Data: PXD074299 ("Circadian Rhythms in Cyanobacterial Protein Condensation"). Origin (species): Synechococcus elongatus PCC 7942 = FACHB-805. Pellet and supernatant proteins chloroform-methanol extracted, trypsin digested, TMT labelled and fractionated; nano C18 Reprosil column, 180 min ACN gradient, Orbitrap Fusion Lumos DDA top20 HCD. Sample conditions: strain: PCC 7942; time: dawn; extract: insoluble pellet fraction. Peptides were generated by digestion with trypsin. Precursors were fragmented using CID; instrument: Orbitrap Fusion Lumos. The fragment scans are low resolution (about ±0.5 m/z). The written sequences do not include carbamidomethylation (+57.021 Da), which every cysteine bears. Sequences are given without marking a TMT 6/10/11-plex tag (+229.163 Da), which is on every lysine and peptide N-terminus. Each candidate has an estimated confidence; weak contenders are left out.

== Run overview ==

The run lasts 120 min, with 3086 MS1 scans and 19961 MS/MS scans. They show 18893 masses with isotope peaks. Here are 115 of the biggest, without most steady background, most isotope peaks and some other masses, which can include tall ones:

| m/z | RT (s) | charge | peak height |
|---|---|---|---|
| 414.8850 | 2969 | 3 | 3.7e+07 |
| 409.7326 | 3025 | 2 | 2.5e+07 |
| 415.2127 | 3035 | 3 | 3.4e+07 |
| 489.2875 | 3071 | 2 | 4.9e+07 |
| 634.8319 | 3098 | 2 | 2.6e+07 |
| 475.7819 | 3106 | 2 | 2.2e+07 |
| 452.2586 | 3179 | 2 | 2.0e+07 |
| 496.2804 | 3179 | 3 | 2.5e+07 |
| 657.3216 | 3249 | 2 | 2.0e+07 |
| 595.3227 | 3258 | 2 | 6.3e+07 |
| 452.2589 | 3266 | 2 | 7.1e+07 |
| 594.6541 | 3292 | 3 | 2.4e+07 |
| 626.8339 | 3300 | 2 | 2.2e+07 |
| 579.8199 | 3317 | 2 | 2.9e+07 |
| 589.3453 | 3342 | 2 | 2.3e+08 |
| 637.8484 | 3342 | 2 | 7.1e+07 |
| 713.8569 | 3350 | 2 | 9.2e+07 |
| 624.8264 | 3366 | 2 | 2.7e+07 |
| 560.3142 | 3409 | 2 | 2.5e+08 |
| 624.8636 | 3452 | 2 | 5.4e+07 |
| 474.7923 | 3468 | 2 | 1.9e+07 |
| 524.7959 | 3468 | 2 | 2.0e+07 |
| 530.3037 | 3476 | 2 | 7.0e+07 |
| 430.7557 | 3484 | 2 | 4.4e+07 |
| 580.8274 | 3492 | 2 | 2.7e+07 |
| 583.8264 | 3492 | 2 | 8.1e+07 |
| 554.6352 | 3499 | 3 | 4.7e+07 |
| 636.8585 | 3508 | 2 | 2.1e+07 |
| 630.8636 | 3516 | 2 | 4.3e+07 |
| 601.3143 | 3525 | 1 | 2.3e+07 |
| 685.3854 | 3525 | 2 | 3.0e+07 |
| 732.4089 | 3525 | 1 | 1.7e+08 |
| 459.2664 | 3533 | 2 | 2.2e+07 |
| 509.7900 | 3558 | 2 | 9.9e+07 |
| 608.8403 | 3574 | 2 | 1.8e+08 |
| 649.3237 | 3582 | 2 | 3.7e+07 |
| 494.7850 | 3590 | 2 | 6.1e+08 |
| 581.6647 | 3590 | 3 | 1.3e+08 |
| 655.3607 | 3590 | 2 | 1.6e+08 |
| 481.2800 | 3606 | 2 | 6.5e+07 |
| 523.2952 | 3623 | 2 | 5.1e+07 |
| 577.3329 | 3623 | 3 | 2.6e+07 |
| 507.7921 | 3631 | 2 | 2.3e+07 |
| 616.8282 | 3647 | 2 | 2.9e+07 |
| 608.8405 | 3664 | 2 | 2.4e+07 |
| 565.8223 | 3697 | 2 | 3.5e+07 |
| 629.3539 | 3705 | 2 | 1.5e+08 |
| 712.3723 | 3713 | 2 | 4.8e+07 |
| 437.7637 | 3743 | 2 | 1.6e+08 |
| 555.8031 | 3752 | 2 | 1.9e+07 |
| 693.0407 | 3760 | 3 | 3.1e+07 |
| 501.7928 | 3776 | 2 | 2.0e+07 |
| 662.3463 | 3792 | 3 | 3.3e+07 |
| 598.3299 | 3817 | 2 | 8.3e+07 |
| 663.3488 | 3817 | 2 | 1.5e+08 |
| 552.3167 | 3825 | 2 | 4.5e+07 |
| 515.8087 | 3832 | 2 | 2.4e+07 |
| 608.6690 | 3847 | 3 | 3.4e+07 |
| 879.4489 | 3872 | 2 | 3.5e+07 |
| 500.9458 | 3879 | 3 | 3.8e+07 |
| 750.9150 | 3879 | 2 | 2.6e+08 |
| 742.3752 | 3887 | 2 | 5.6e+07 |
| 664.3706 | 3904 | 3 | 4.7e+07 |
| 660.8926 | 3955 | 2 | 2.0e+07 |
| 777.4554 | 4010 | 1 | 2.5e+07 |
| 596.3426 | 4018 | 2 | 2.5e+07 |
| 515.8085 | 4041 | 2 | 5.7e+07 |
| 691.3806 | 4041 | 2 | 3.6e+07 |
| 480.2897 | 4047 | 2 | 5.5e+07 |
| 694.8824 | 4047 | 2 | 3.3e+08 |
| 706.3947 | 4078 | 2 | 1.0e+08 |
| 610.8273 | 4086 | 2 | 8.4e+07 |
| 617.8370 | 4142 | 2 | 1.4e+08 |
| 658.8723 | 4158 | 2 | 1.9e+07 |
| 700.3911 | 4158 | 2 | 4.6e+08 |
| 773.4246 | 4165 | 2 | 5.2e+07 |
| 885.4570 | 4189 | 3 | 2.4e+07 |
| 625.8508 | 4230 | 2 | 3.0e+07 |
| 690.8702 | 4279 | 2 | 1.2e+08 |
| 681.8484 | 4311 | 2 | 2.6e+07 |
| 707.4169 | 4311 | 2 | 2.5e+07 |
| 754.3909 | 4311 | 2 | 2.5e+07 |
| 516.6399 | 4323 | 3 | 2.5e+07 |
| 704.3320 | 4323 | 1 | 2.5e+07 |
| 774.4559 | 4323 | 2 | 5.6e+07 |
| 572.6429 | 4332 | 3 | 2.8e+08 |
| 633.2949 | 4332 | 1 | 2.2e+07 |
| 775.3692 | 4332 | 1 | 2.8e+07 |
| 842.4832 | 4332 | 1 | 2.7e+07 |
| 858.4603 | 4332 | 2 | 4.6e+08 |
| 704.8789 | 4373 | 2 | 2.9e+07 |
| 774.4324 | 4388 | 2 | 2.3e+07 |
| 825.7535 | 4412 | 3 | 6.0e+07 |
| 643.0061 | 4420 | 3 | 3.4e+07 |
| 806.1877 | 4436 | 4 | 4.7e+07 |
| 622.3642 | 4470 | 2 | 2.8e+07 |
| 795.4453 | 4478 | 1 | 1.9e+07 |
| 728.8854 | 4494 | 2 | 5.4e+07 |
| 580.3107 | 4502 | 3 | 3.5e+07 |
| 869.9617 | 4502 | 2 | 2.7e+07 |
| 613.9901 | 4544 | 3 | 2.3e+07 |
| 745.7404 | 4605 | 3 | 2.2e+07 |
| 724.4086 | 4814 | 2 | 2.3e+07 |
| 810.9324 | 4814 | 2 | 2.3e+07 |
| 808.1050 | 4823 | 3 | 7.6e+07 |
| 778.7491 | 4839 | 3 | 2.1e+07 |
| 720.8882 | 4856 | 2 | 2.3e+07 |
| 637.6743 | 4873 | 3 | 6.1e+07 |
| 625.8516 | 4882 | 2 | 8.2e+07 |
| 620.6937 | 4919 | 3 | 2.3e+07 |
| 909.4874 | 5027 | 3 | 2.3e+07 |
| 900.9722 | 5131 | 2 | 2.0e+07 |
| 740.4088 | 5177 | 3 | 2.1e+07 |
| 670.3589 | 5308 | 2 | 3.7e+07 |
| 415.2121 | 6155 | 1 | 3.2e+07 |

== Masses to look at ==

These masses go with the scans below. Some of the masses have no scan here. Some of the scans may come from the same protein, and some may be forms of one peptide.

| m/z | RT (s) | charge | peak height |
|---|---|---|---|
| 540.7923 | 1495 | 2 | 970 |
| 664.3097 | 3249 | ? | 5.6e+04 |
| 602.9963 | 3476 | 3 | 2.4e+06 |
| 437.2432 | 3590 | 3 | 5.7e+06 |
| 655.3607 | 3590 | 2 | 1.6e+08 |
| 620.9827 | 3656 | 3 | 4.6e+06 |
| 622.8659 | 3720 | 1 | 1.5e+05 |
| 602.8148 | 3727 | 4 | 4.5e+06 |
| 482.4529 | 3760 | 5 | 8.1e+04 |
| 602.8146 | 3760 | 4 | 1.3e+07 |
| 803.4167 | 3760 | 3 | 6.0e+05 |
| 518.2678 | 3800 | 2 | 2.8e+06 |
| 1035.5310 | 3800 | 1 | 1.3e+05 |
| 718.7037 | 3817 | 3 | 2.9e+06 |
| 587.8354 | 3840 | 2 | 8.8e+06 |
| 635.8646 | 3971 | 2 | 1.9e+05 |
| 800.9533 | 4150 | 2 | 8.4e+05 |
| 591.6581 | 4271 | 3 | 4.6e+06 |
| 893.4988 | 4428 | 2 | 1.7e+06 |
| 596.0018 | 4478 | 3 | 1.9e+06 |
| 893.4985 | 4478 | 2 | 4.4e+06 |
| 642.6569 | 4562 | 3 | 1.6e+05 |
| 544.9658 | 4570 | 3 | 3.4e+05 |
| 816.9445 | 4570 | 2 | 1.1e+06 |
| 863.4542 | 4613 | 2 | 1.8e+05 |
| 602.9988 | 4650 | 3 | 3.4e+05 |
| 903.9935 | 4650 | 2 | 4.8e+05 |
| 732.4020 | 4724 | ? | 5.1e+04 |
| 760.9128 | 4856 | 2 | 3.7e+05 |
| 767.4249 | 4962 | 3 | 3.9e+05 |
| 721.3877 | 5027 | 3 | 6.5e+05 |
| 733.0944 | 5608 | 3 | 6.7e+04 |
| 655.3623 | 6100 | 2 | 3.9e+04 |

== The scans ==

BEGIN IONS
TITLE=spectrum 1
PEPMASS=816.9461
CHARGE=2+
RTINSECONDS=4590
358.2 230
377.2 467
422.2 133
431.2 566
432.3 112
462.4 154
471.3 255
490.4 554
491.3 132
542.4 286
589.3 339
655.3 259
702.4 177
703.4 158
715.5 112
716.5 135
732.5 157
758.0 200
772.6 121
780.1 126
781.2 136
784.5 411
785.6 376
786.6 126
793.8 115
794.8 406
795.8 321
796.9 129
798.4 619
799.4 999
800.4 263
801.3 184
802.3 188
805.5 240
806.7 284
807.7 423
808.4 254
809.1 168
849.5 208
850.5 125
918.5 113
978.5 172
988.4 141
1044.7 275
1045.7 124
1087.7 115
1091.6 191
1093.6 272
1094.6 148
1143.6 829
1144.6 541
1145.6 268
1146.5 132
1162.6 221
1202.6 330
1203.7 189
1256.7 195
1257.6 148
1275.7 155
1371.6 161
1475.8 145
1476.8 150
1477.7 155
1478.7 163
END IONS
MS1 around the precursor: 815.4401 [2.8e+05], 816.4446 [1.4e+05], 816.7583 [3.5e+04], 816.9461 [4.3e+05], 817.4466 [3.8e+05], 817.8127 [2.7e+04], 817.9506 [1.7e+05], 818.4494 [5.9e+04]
Proposed peptide: QLALEFGVDANAR
Confidence in the match: 0.99
Peak identities:
ion	m/z
b1	358.2
y4	431.2
y4 isotope	432.3
b2	471.3
b3	542.4
b4	655.3
y7	702.4
b5	784.5
parent-H2O++	807.7
y8	849.5
y8 isotope	850.5
y9	978.5
b7	988.4
b8	1087.7
y10	1091.6
y11	1162.6
b9	1202.6
b9 isotope	1203.7
b10-NH3	1256.7
y12	1275.7

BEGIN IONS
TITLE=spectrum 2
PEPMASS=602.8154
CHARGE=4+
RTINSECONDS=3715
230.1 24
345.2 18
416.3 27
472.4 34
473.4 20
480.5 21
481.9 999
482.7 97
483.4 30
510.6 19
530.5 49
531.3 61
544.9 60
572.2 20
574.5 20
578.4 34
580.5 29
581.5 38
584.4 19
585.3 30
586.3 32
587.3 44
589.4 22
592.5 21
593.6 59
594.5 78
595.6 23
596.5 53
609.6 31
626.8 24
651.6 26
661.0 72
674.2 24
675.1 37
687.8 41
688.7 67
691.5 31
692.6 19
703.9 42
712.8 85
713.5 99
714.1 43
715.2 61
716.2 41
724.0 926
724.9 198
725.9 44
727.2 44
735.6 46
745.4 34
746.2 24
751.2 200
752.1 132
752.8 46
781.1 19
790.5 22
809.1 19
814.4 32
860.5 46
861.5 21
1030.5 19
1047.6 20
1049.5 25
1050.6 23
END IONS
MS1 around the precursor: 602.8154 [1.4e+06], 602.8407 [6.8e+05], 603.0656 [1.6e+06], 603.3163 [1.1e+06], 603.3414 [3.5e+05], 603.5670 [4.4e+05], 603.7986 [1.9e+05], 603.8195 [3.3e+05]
Proposed peptide: WNSGREEEGGN[+0.9840]LGYKPR
Confidence in the match: 0.80
Lower-ranked matches: WN[+0.9840]SGREEEGGNLGYKPR (0.15)
Peak identities for the first candidate:
ion	m/z
b1	416.3
y6++	481.9
a3	589.4
y9++	596.5
y10++	661.0
b15+++	713.5
b11++	724.0

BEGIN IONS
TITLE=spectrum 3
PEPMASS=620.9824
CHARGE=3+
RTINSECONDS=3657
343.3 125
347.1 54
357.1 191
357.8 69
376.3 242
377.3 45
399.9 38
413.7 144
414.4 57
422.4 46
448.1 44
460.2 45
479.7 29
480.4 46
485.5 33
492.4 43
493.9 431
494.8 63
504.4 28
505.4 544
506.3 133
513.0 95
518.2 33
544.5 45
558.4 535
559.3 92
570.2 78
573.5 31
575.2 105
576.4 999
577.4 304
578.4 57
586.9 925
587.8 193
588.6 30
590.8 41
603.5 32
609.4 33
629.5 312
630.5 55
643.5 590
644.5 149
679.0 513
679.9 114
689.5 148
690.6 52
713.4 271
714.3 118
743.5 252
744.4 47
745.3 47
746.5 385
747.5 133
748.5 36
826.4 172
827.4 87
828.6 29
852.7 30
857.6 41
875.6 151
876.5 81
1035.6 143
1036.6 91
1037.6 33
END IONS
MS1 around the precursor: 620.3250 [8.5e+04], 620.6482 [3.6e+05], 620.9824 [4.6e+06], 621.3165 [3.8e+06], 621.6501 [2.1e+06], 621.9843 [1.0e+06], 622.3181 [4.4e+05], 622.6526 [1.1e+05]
Proposed peptide: EGCHLCEGLAEK
Confidence in the match: 0.99
Peak identities:
ion	m/z
b4++	357.1
y1	376.3
y1 isotope	377.3
b5++	413.7
b6++	493.9
y2	505.4
y2 isotope	506.3
b7++	558.4
y8++	575.2
y3	576.4
y3 isotope	577.4
b8++	586.9
b9++ or y9++	643.5
b10++	679.0
y4	689.5
y4 isotope	690.6
b4	713.4
b4 isotope	714.3
b11++	743.5
y5	746.5
y5 isotope	747.5
b5	826.4
b5 isotope	827.4
y6-H2O	857.6
y6	875.6
y6 isotope	876.5
y7	1035.6
y7 isotope	1036.6

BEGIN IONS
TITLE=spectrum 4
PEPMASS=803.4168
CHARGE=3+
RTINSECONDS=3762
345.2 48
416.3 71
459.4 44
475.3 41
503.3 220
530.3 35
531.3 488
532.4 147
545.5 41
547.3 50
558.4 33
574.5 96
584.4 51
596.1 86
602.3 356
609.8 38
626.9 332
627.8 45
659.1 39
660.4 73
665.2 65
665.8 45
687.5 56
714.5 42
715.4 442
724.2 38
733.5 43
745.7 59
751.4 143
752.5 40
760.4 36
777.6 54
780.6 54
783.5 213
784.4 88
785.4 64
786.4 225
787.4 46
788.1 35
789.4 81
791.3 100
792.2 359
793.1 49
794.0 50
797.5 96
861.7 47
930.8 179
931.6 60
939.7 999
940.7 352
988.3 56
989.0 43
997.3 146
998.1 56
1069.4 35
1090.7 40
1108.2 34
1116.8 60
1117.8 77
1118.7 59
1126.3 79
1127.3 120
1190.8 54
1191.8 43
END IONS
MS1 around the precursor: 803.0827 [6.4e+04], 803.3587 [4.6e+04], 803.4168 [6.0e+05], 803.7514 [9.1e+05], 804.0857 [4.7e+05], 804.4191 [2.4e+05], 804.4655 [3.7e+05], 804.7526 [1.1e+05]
Proposed peptide: WN[+0.9840]SGREEEGGNLGYKPR
Confidence in the match: 0.98
Peak identities:
ion	m/z
a2	503.3
b2	531.3
b2 isotope	532.4
y9++	596.1
b8++	609.8
y15+++	626.9
y10++	660.4
y12++	789.4
parent-H2O+++	797.5
y15-H2O++	930.8
y15++	939.7
y16++	997.3
b16++	1117.8
y9	1190.8
y9 isotope	1191.8

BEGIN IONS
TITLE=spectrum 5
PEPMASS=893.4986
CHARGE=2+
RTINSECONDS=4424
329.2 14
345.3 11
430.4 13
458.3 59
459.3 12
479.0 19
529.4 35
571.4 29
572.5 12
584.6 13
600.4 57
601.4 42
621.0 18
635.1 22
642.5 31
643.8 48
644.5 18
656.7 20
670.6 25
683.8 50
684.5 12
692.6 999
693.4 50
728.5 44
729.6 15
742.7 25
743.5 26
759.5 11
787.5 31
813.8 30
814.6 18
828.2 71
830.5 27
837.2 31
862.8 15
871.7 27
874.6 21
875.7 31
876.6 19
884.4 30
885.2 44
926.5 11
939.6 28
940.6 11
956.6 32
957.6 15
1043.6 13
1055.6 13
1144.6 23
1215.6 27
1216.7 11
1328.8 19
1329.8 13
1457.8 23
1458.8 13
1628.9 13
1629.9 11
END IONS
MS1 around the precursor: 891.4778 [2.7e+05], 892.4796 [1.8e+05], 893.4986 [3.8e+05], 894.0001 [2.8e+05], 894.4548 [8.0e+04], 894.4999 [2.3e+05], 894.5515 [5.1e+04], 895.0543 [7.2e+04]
Proposed peptide: VELATGRPN[+0.9840]TNTGLL
Confidence in the match: 0.55
Lower-ranked matches: VELATGRPNTN[+0.9840]TGLL (0.45)
Peak identities for the first candidate:
ion	m/z
b1	329.2
a2	430.4
b2	458.3
b2 isotope	459.3
b3	571.4
b3 isotope	572.5
y6-H2O	600.4
b4	642.5
b11++	692.6
b5	743.5
y8	830.5
b7-NH3	939.6
b7-NH3 isotope	940.6
b7	956.6
b7 isotope	957.6
y11	1144.6
y12	1215.6
y12 isotope	1216.7
y14	1457.8
y14 isotope	1458.8

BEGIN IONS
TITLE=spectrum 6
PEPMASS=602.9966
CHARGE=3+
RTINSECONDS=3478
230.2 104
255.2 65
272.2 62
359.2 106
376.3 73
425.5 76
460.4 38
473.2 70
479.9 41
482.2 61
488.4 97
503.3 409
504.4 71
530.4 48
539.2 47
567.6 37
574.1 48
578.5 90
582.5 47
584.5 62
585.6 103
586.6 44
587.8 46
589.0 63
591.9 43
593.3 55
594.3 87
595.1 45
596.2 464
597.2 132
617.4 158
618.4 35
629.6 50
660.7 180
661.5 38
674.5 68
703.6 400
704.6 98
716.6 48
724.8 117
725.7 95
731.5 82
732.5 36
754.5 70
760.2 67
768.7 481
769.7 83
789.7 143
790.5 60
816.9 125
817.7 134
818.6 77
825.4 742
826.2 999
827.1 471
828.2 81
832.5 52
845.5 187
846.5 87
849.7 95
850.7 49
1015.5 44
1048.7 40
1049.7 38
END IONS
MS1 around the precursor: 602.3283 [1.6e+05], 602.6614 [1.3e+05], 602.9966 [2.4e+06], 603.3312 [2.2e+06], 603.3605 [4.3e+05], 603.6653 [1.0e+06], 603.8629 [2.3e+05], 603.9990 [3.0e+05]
Relative to scan 4, the neutral mass is about 601.26 Da lighter. The peaks in common include scan 4's y9++ and y10++. Moved by the same mass, divided by the ion's charge: that scan's b16++ to 816.9 (b11++ here).
Proposed peptide: EEEGGNLGYKPR
Confidence in the match: 0.99
Peak identities:
ion	m/z
y2	272.2
b1	359.2
y5++	425.5
a2	460.4
b7++	479.9
b2	488.4
y8++	567.6
y9++	596.2
b3	617.4
b3 isotope	618.4
y3	629.6
y10++	660.7
b4	674.5
y11++	724.8
b5	731.5
b5 isotope	732.5
b10++	768.7
b11++	816.9
b6	845.5
b6 isotope	846.5
y5	849.7
y5 isotope	850.7
b8	1015.5

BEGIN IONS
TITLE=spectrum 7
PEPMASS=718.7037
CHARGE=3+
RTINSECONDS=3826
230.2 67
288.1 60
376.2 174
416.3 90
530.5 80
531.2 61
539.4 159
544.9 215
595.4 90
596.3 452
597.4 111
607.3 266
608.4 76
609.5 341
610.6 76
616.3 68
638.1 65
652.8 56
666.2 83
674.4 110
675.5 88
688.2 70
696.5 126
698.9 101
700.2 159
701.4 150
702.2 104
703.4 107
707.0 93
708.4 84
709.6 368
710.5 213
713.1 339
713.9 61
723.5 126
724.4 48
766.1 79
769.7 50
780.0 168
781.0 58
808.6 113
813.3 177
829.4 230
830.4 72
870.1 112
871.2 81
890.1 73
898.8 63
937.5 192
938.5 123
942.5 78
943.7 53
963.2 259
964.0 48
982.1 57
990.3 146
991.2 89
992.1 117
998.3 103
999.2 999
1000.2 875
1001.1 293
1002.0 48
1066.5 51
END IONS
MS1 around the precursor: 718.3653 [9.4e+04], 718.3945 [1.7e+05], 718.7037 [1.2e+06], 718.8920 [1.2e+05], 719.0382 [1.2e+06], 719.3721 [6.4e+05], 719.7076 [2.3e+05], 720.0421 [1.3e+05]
Proposed peptide: WNSGREEEGGNLGYK
Confidence in the match: 0.99
Peak identities:
ion	m/z
y1	376.2
b1	416.3
y2	539.4
b7++	544.9
y3	596.3
y3 isotope	597.4
b8++	609.5
b10++	666.2
b4	674.4
y4	709.6
y4 isotope	710.5
parent-H2O+++	713.1
b11++	723.5
y12++	769.7
b12++	780.0
b13++	808.6
y14++	870.1
b14++	890.1
y7	937.5
y7 isotope	938.5
b6-NH3	942.5
b6-NH3 isotope	943.7
y8	1066.5

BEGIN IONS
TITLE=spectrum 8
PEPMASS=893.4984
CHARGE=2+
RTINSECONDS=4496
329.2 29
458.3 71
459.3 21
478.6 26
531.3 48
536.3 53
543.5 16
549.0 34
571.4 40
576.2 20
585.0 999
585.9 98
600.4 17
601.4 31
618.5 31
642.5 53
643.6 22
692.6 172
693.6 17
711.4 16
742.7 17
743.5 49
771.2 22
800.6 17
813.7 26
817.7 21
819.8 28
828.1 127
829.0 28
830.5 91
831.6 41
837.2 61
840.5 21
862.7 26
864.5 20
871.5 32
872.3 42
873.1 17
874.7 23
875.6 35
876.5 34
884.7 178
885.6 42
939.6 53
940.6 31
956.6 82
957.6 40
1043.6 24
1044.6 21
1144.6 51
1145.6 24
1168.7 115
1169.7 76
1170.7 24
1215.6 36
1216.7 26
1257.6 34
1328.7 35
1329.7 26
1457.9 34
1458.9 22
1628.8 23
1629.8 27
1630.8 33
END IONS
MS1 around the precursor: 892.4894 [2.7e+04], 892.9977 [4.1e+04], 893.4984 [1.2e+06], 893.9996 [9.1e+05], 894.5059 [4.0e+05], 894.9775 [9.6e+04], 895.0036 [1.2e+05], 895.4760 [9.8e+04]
Proposed peptide: VELATGRPN[+0.9840]TNTGLL
Confidence in the match: 0.98
Peak identities:
ion	m/z
b1	329.2
b2	458.3
b2 isotope	459.3
a3	543.5
b3	571.4
b9++	585.0
y6-H2O	600.4
y6-NH3	601.4
y6	618.5
b4	642.5
b4 isotope	643.6
b11++	692.6
b5	743.5
b6	800.6
b14++	828.1
y8	830.5
y8 isotope	831.6
parent-H2O++	884.7
b7-NH3	939.6
b7-NH3 isotope	940.6
b7	956.6
b7 isotope	957.6
y10	1043.6
y11	1144.6
y11 isotope	1145.6
b9	1168.7
b9 isotope	1169.7
y12	1215.6
y12 isotope	1216.7
y13	1328.7
y13 isotope	1329.7
y14	1457.9
y14 isotope	1458.9

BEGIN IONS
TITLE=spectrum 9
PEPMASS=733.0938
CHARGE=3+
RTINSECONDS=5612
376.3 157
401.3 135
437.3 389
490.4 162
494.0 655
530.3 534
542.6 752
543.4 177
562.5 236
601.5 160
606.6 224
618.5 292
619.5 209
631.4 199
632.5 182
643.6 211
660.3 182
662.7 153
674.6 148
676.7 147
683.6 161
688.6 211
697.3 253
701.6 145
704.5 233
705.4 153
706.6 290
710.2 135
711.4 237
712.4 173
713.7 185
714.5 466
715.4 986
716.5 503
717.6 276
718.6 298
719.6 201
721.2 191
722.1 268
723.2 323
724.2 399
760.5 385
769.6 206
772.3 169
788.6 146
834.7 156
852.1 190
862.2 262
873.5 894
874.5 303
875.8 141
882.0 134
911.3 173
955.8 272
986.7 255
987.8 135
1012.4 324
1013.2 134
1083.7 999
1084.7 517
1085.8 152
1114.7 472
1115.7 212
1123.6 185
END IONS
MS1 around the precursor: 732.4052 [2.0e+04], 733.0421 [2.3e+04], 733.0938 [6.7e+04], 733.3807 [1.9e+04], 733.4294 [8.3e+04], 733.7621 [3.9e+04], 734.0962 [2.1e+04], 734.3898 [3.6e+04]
Proposed peptide: VSASGEILQPLTELEIIR
Confidence in the match: 0.99
Peak identities:
ion	m/z
y3	401.3
y7++ or b7++	437.3
y8++ or b8++	494.0
y4	530.3
y9++	542.6
y10++ or b10++	606.6
b5	631.4
y5	643.6
b12++	713.7
b6	760.5
b14++	834.7
b7 or y7	873.5
b16++	955.8
y8	986.7
y8 isotope	987.8
b17++	1012.4
y9	1083.7
y9 isotope	1084.7
b9	1114.7
b9 isotope	1115.7

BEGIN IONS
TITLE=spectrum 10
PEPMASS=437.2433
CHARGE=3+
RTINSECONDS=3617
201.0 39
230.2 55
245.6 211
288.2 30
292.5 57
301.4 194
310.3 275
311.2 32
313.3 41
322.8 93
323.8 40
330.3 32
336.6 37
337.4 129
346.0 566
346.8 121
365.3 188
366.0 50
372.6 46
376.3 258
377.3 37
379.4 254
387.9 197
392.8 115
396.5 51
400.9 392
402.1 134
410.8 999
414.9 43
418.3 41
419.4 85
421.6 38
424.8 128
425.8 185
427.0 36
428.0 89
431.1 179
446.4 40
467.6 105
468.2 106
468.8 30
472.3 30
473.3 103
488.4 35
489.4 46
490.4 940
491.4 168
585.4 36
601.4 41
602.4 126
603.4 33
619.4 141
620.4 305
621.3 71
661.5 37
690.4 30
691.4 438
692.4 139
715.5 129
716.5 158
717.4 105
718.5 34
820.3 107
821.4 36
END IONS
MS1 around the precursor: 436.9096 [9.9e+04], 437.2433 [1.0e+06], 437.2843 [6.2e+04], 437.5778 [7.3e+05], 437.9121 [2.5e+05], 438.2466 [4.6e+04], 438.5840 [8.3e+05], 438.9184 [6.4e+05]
Proposed peptide: FDQAENK
Confidence in the match: 0.99
Peak identities:
ion	m/z
y2++	245.6
y3++	310.3
y4++ or b4++	346.0
y1	376.3
y5-H2O++	400.9
b5++	410.8
b6++	468.2
y2-H2O	472.3
y2-NH3	473.3
y2	490.4
y2 isotope	491.4
y3-H2O	601.4
b3-H2O or y3-NH3	602.4
y3	619.4
b3	620.4
b3 isotope	621.3
y4	690.4
b4	691.4
b4 isotope	692.4
b5	820.3
b5 isotope	821.4

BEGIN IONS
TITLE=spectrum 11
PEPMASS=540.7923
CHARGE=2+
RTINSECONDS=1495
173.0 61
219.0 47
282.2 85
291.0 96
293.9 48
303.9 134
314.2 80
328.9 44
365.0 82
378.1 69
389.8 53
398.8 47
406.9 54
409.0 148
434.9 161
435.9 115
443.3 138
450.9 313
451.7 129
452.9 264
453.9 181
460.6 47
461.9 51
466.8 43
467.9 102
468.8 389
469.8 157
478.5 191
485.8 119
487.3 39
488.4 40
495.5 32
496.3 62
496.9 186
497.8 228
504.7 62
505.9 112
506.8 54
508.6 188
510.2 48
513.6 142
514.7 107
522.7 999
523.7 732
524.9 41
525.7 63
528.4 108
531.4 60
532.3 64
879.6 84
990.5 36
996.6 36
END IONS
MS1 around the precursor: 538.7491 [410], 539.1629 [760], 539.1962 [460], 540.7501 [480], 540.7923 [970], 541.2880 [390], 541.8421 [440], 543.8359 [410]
Proposed peptide: not identified

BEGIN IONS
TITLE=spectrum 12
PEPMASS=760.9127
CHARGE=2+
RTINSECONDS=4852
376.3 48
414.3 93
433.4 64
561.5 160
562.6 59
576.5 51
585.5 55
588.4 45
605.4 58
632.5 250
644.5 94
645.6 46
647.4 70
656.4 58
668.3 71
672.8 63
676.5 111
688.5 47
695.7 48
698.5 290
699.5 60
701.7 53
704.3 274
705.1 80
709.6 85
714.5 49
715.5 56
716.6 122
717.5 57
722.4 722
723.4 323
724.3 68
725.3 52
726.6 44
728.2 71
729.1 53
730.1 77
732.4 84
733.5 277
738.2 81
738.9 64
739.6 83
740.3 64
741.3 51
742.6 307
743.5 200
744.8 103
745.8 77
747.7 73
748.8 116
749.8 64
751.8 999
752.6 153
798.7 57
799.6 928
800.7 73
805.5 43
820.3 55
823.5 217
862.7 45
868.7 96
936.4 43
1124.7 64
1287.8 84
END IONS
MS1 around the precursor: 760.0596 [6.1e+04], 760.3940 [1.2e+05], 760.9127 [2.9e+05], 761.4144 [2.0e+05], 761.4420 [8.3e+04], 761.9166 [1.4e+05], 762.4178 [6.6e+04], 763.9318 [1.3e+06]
Proposed peptide: LEILTPGGGGYGTG
Confidence in the match: 0.90
Peak identities:
ion	m/z
b3	585.5
b4	698.5
b4 isotope	699.5
y9	722.4
y9 isotope	723.4
parent-H2O++	751.8
b5	799.6
b5 isotope	800.7
y10-H2O	805.5
y10	823.5
a6	868.7
y11	936.4
b10	1124.7
b11	1287.8

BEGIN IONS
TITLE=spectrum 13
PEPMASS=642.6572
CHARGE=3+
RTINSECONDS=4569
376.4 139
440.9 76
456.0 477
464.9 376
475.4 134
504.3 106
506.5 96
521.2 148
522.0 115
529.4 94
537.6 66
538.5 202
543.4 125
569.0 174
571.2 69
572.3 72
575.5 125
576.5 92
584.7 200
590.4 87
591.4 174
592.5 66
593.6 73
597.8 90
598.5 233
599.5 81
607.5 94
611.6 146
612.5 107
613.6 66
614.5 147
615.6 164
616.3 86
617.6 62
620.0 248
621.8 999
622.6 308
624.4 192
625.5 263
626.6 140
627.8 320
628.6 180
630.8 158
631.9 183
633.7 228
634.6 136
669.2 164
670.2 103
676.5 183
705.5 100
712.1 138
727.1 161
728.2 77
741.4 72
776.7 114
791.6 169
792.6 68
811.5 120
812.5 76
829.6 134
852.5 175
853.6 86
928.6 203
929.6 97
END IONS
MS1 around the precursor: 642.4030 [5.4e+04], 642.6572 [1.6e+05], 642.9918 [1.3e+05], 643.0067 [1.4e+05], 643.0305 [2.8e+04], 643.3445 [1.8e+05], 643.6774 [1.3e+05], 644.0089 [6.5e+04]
Proposed peptide: M[+15.9949]GFNNASAEALADTLR
Confidence in the match: 0.55
Peak identities:
ion	m/z
y4	504.3
y5 or b9-H2O++	575.5
y12++	616.3
b10++	620.0
b11++	676.5
b12++	712.1
y7-H2O	741.4

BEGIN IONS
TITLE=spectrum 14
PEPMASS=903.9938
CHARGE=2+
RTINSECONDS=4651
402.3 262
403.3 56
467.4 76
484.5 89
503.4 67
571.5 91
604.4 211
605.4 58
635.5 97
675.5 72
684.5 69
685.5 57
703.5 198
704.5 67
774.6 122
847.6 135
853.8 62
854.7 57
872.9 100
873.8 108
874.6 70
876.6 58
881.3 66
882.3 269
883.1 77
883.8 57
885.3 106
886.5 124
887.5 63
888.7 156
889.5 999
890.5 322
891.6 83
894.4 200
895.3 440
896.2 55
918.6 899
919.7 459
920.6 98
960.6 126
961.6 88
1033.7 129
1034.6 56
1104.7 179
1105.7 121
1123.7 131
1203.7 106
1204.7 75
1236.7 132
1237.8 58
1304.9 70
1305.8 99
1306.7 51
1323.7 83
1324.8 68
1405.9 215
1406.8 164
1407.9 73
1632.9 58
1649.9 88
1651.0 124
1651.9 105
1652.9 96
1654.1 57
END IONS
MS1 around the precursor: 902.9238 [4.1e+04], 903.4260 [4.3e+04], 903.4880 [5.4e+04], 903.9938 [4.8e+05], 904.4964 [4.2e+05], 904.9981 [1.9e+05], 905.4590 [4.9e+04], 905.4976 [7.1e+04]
Proposed peptide: GDTTVADAYLSPVLR
Confidence in the match: 0.99
Peak identities:
ion	m/z
b2	402.3
b2 isotope	403.3
y4-NH3	467.4
y4	484.5
b3	503.4
y5	571.5
b4	604.4
b4 isotope	605.4
a5	675.5
y6	684.5
b5	703.5
b5 isotope	704.5
b6	774.6
y7	847.6
b7	889.5
b7 isotope	890.5
parent-H2O++	895.3
y8	918.6
y8 isotope	919.7
b8	960.6
b8 isotope	961.6
y9	1033.7
y9 isotope	1034.6
y10	1104.7
y10 isotope	1105.7
b9	1123.7
y11	1203.7
y11 isotope	1204.7
b10	1236.7
b10 isotope	1237.8
y12	1304.9
b11-H2O	1305.8
b11-H2O isotope	1306.7
b11	1323.7
b11 isotope	1324.8
y13	1405.9
y13 isotope	1406.8
b14	1632.9

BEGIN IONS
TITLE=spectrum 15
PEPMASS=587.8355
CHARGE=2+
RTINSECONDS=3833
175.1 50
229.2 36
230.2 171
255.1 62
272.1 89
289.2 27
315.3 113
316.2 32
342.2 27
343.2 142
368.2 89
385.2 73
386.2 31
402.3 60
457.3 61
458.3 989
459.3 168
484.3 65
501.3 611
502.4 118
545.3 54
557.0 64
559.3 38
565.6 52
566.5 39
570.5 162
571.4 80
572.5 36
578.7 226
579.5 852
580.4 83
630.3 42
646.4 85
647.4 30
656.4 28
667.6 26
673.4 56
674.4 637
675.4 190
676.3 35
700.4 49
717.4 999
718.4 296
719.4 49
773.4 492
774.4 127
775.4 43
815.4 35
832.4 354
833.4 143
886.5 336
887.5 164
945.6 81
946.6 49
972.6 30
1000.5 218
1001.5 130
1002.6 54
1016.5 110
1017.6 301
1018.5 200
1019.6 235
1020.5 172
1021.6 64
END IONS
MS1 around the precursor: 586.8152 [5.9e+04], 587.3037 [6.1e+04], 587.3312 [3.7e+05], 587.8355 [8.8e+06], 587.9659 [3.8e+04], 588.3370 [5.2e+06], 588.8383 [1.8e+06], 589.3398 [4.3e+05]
Proposed peptide: IDSEVLNR
Confidence in the match: 0.99
Peak identities:
ion	m/z
y1	175.1
y2-NH3	272.1
y2	289.2
a1	315.3
b1	343.2
y3-NH3	385.2
y3	402.3
b2	458.3
b2 isotope	459.3
y4-NH3	484.3
y4	501.3
y4 isotope	502.4
b3	545.3
parent-H2O++	578.7
y5	630.3
a4	646.4
b4-H2O	656.4
b4	674.4
b4 isotope	675.4
y6-NH3	700.4
y6	717.4
y6 isotope	718.4
b5	773.4
b5 isotope	774.4
y7-NH3	815.4
y7	832.4
y7 isotope	833.4
b6	886.5
b6 isotope	887.5
a7	972.6
b7	1000.5
b7 isotope	1001.5

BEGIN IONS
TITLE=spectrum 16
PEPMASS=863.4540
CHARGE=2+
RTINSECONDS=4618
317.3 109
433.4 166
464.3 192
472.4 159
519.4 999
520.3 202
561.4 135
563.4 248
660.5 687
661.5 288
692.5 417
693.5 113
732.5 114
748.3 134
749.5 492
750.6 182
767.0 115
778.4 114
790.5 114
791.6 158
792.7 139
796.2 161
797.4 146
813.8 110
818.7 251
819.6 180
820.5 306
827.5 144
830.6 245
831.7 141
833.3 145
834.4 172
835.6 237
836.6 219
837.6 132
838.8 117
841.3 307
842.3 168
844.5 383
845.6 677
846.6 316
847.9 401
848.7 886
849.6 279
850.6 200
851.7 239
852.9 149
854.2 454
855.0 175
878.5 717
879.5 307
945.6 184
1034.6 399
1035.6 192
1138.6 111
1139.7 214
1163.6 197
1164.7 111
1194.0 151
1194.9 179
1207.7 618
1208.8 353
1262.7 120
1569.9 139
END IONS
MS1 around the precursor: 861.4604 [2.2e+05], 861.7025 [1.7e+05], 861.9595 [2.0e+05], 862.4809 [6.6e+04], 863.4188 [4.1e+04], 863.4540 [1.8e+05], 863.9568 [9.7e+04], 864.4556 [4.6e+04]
Proposed peptide: SFVEGVPFDGSSIR
Confidence in the match: 0.99
Peak identities:
ion	m/z
b1	317.3
b2	464.3
y5	519.4
y5 isotope	520.3
b3	563.4
b4	692.5
b4 isotope	693.5
b5	749.5
b5 isotope	750.6
a6	820.5
b6-H2O	830.6
b6-H2O isotope	831.7
b6	848.7
b6 isotope	849.6
parent-H2O++	854.2
y8	878.5
y8 isotope	879.5
b7	945.6
y10	1034.6
y10 isotope	1035.6
y11	1163.6
y11 isotope	1164.7
b9	1207.7
b9 isotope	1208.8
y12	1262.7

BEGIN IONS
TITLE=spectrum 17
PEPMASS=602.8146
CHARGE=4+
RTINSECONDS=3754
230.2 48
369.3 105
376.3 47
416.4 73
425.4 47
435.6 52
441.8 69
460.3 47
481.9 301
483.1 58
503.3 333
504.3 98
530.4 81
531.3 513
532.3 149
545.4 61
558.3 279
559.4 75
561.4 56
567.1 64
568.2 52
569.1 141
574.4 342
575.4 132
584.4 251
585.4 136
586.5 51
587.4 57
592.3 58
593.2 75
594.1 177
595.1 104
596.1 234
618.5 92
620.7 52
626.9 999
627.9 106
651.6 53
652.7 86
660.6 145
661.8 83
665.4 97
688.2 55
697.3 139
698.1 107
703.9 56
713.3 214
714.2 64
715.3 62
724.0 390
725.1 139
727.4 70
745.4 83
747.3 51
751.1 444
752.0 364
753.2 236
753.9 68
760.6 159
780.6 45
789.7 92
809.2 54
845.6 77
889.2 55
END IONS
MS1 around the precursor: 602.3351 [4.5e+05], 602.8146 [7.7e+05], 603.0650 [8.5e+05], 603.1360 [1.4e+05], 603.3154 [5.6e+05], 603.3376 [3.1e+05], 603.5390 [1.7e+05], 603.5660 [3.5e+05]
Same neutral mass as scan 4, in a different charge state and at about the same time. The peaks in common include scan 4's b2, y9++, y10++, y12++ and y15+++.
Proposed peptide: WN[+0.9840]SGREEEGGNLGYKPR
Confidence in the match: 0.70
Lower-ranked matches: WNSGREEEGGN[+0.9840]LGYKPR (0.25)
Peak identities for the first candidate:
ion	m/z
y6++	481.9
a2	503.3
b2	531.3
b2 isotope	532.3
y9++	596.1
y15+++	626.9
y10++	660.6
y16+++	665.4
b15+++	713.3
b11++	724.0
y12++	789.7

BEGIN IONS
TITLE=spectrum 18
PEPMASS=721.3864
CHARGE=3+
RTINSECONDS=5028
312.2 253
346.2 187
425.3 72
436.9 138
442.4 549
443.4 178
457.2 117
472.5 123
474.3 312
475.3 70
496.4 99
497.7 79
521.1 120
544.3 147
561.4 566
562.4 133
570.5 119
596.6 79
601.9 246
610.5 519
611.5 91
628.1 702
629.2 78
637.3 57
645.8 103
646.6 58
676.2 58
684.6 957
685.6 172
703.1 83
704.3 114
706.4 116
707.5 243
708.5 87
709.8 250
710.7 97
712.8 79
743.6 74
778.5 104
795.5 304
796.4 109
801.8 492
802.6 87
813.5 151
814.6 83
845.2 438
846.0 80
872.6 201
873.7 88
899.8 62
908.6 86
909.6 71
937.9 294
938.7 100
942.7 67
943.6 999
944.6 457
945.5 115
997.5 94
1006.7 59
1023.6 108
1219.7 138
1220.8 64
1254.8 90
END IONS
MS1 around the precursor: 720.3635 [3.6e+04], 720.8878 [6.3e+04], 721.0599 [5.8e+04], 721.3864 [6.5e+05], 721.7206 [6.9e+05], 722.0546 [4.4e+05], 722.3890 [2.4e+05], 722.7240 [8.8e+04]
Proposed peptide: LVPGFEAPVN[+0.9840]LAYSQGNR
Confidence in the match: 0.98
Peak identities:
ion	m/z
y3	346.2
b2	442.4
b2 isotope	443.4
y4-NH3	457.2
b7++	472.5
y4	474.3
y4 isotope	475.3
y5-NH3	544.3
y5	561.4
y5 isotope	562.4
b9++	570.5
b4	596.6
y11++	610.5
b10++	628.1
y12++	645.8
b11++	684.6
y6-H2O	706.4
b5	743.6
y7	795.5
y7 isotope	796.4
b13++	801.8
b14++	845.2
b6	872.6
b6 isotope	873.7
y8	908.6
b16++	937.9
b7	943.6
b7 isotope	944.6
y9	1023.6
y11	1219.7
y11 isotope	1220.8
b10	1254.8

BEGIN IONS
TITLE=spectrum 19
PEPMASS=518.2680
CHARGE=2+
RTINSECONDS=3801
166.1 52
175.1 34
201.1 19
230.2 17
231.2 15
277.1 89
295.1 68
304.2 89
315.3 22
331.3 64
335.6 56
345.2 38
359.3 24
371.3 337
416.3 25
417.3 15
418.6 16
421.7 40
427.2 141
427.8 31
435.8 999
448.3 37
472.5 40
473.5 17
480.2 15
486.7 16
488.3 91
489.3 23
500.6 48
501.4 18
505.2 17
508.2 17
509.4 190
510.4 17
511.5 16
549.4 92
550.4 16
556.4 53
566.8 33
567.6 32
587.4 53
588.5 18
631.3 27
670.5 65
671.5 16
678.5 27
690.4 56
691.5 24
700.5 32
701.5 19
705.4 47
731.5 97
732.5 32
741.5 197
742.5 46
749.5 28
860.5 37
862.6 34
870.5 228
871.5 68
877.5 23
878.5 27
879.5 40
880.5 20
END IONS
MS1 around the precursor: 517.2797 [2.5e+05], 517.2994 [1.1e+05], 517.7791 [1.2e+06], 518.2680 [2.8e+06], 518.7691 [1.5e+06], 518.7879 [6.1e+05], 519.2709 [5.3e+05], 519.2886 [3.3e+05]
Proposed peptide: TPQNAEF
Confidence in the match: 0.99
Peak identities:
ion	m/z
y1	166.1
y2-H2O	277.1
y2	295.1
b1	331.3
parent-H2O++	509.4
b3	556.4
b4	670.5
b4 isotope	671.5
y6	705.4
b5	741.5
b5 isotope	742.5
b6	870.5
b6 isotope	871.5

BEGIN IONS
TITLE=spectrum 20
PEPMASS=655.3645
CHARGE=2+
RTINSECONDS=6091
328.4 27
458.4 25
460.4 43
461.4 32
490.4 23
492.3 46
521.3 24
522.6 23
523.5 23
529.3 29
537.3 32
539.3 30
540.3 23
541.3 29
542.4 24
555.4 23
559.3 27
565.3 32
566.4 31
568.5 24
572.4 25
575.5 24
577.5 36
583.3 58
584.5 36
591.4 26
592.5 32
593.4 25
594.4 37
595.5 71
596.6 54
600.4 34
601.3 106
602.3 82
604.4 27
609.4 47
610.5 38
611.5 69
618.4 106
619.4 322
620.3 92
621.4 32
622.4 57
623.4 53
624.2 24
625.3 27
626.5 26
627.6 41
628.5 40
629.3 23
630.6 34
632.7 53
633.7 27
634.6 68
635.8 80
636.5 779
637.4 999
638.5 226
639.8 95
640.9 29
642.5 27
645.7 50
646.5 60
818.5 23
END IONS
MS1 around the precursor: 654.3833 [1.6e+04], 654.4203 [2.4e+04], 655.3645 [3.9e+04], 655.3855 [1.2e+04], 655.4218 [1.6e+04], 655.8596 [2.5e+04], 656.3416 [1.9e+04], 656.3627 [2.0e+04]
Proposed peptide: FDQAENK
Confidence in the match: 0.90
Peak identities:
ion	m/z
y2	490.4
b2	492.3
y3-H2O	601.3
y3	619.4
y5	818.5

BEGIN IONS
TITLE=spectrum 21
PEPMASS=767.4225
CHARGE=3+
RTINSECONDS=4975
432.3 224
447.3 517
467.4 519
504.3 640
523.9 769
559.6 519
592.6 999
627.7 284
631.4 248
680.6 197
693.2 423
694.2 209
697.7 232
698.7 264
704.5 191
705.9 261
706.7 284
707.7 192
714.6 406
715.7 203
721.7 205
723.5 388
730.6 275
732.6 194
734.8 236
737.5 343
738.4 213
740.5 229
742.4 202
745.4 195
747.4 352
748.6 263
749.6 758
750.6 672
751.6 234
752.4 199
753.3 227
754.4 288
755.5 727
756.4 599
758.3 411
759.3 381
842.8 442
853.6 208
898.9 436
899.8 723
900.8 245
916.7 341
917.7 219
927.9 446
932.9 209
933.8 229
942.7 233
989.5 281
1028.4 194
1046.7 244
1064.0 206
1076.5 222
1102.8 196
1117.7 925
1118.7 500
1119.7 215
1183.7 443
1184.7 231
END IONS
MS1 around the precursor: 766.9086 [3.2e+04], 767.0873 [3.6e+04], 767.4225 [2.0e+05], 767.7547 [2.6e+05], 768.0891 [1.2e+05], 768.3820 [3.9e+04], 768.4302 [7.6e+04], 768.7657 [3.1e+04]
Proposed peptide: TVAAM[+15.9949]DVLAPGIGEIIGGSQR
Confidence in the match: 0.90
Peak identities:
ion	m/z
y4	447.3
y5	504.3
y12++	592.6
b12++	693.2
b13++	721.7
y7	730.6
b15++	842.8
b16++	898.9
y9	916.7
y9 isotope	917.7
b17++	927.9
b8	1046.7
b9	1117.7
b9 isotope	1118.7
y12	1183.7
y12 isotope	1184.7

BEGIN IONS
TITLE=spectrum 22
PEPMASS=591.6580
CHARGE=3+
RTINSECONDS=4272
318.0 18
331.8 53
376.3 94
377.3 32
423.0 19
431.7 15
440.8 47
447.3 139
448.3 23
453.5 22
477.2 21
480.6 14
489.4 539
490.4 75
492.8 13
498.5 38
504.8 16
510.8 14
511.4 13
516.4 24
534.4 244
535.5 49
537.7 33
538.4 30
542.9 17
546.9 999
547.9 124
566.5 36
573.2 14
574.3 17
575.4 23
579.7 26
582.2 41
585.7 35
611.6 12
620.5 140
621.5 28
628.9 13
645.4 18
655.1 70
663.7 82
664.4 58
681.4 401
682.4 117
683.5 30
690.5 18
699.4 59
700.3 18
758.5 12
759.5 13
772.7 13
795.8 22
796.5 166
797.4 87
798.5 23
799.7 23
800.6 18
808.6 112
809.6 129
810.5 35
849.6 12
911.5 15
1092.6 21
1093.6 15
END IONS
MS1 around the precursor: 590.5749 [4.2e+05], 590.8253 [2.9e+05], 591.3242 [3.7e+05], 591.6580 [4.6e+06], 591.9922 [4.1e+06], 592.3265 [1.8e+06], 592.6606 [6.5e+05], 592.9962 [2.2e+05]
Proposed peptide: RFELSDDFSAK
Confidence in the match: 0.99
Peak identities:
ion	m/z
b3++	331.8
y1	376.3
y1 isotope	377.3
y2	447.3
y2 isotope	448.3
b6++	489.4
y3	534.4
y3 isotope	535.5
b7++	546.9
b8++	620.5
b9++	663.7
y4	681.4
y4 isotope	682.4
b10++	699.4
y5	796.5
y5 isotope	797.4
b7	1092.6
b7 isotope	1093.6

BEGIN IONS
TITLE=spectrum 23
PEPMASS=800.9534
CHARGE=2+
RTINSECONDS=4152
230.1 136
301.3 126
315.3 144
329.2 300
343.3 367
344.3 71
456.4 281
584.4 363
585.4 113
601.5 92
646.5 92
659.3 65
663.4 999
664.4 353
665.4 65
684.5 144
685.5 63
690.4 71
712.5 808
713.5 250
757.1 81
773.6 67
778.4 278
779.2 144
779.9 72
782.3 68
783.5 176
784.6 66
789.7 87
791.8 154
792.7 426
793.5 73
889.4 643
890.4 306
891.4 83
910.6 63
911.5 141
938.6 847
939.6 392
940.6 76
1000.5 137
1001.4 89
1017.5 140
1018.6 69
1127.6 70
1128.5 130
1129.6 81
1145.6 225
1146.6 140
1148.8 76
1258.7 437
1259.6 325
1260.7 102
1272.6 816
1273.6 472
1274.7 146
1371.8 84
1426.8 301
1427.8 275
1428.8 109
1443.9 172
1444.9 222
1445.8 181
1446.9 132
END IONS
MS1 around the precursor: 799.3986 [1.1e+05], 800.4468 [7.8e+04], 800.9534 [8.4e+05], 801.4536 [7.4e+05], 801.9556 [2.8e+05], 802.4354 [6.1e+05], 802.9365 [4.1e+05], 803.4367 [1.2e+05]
Proposed peptide: IIQQPEPLYDR
Confidence in the match: 0.90
Peak identities:
ion	m/z
a1	315.3
b1	343.3
b2	456.4
b3	584.4
b3 isotope	585.4
y5	663.4
y5 isotope	664.4
a4	684.5
b4	712.5
b4 isotope	713.5
parent-H2O++	791.8
y7	889.4
y7 isotope	890.4
a6	910.6
b6	938.6
b6 isotope	939.6
y8-NH3	1000.5
y8-NH3 isotope	1001.4
y8	1017.5
y9-H2O	1127.6
y9-NH3	1128.5
y9-NH3 isotope	1129.6
y9	1145.6
y9 isotope	1146.6
b8	1148.8
y10	1258.7
y10 isotope	1259.6
b10	1426.8
b10 isotope	1427.8

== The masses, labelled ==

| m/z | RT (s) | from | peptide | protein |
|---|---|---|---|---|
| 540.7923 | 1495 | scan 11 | not assigned | - |
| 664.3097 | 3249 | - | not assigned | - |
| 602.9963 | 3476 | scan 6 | EEEGGNLGYKPR | Glutamine synthetase (Q31L83) |
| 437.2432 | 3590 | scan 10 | FDQAENK | Glutamine synthetase (Q31L83) |
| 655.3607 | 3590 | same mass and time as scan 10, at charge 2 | FDQAENK | Glutamine synthetase (Q31L83) |
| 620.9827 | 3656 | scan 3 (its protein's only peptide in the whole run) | EGCHLCEGLAEK | Glutaredoxin 2 (Q31N54) (rests on one peptide) |
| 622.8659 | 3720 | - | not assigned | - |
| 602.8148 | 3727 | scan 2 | WNSGREEEGGN[+0.9840]LGYKPR (site uncertain) | Glutamine synthetase (Q31L83) |
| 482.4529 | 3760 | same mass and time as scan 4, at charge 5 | WN[+0.9840]SGREEEGGNLGYKPR | Glutamine synthetase (Q31L83) |
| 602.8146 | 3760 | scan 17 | WN[+0.9840]SGREEEGGNLGYKPR (site uncertain) | Glutamine synthetase (Q31L83) |
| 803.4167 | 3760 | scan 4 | WN[+0.9840]SGREEEGGNLGYKPR | Glutamine synthetase (Q31L83) |
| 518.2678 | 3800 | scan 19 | TPQNAEF | asnS |
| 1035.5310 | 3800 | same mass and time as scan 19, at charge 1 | TPQNAEF | asnS |
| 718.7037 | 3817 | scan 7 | WNSGREEEGGNLGYK | Glutamine synthetase (Q31L83) |
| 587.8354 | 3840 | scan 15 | IDSEVLNR | asnS |
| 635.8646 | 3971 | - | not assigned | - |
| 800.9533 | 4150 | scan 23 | IIQQPEPLYDR | 5-oxoprolinase (ATP-hydrolyzing) (Q31KJ9) |
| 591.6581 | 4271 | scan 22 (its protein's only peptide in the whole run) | RFELSDDFSAK | DUF1825 domain-containing protein (Q31K17) (rests on one peptide) |
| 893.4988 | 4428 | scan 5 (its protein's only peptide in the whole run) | VELATGRPN[+0.9840]TNTGLL (site uncertain) | apcC (rests on one peptide) |
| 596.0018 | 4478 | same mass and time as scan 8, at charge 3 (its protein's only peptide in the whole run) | VELATGRPN[+0.9840]TNTGLL | apcC (rests on one peptide) |
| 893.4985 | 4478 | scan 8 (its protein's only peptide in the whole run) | VELATGRPN[+0.9840]TNTGLL | apcC (rests on one peptide) |
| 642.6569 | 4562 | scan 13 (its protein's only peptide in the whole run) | M[+15.9949]GFNNASAEALADTLR (uncertain) | pyrD, if the peptide is right (rests on one peptide) |
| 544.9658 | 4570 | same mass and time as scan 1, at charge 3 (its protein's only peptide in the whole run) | QLALEFGVDANAR | HAD-superfamily IA hydrolase, REG-2-like (Q31K80) (rests on one peptide) |
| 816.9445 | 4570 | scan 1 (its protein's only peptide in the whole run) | QLALEFGVDANAR | HAD-superfamily IA hydrolase, REG-2-like (Q31K80) (rests on one peptide) |
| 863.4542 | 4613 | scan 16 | SFVEGVPFDGSSIR | Glutamine synthetase (Q31L83) |
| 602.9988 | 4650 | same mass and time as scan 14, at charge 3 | GDTTVADAYLSPVLR | 5-oxoprolinase (ATP-hydrolyzing) (Q31KJ9) |
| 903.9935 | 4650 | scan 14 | GDTTVADAYLSPVLR | 5-oxoprolinase (ATP-hydrolyzing) (Q31KJ9) |
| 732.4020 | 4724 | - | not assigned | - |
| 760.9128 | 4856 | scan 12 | LEILTPGGGGYGTG | 5-oxoprolinase (ATP-hydrolyzing) (Q31KJ9) |
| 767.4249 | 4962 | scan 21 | TVAAM[+15.9949]DVLAPGIGEIIGGSQR | asnS |
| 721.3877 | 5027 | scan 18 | LVPGFEAPVN[+0.9840]LAYSQGNR | Glutamine synthetase (Q31L83) |
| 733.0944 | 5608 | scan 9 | VSASGEILQPLTELEIIR | 5-oxoprolinase (ATP-hydrolyzing) (Q31KJ9) |
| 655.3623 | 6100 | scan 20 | FDQAENK | Glutamine synthetase (Q31L83) |

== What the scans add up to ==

- Scans 2, 4, 6, 7, 10, 16, 17, 18 and 20: 6 peptides of Glutamine synthetase (Synpcc7942_2156, Q31L83). These scans cover residues 45-58, 143-149, 161-177 and 325-342 of its 473 residues.
- Scans 9, 12, 14 and 23: 4 peptides of 5-oxoprolinase (ATP-hydrolyzing) (Synpcc7942_2390, Q31KJ9). These scans cover residues 130-140, 148-165, 224-238 and 1216-1229 of its 1229 residues.
- Scans 15, 19 and 21: 3 peptides of Asparagine--tRNA ligase (asnS, Q31Q07). These scans cover residues 288-295, 372-392 and 456-462 of its 462 residues.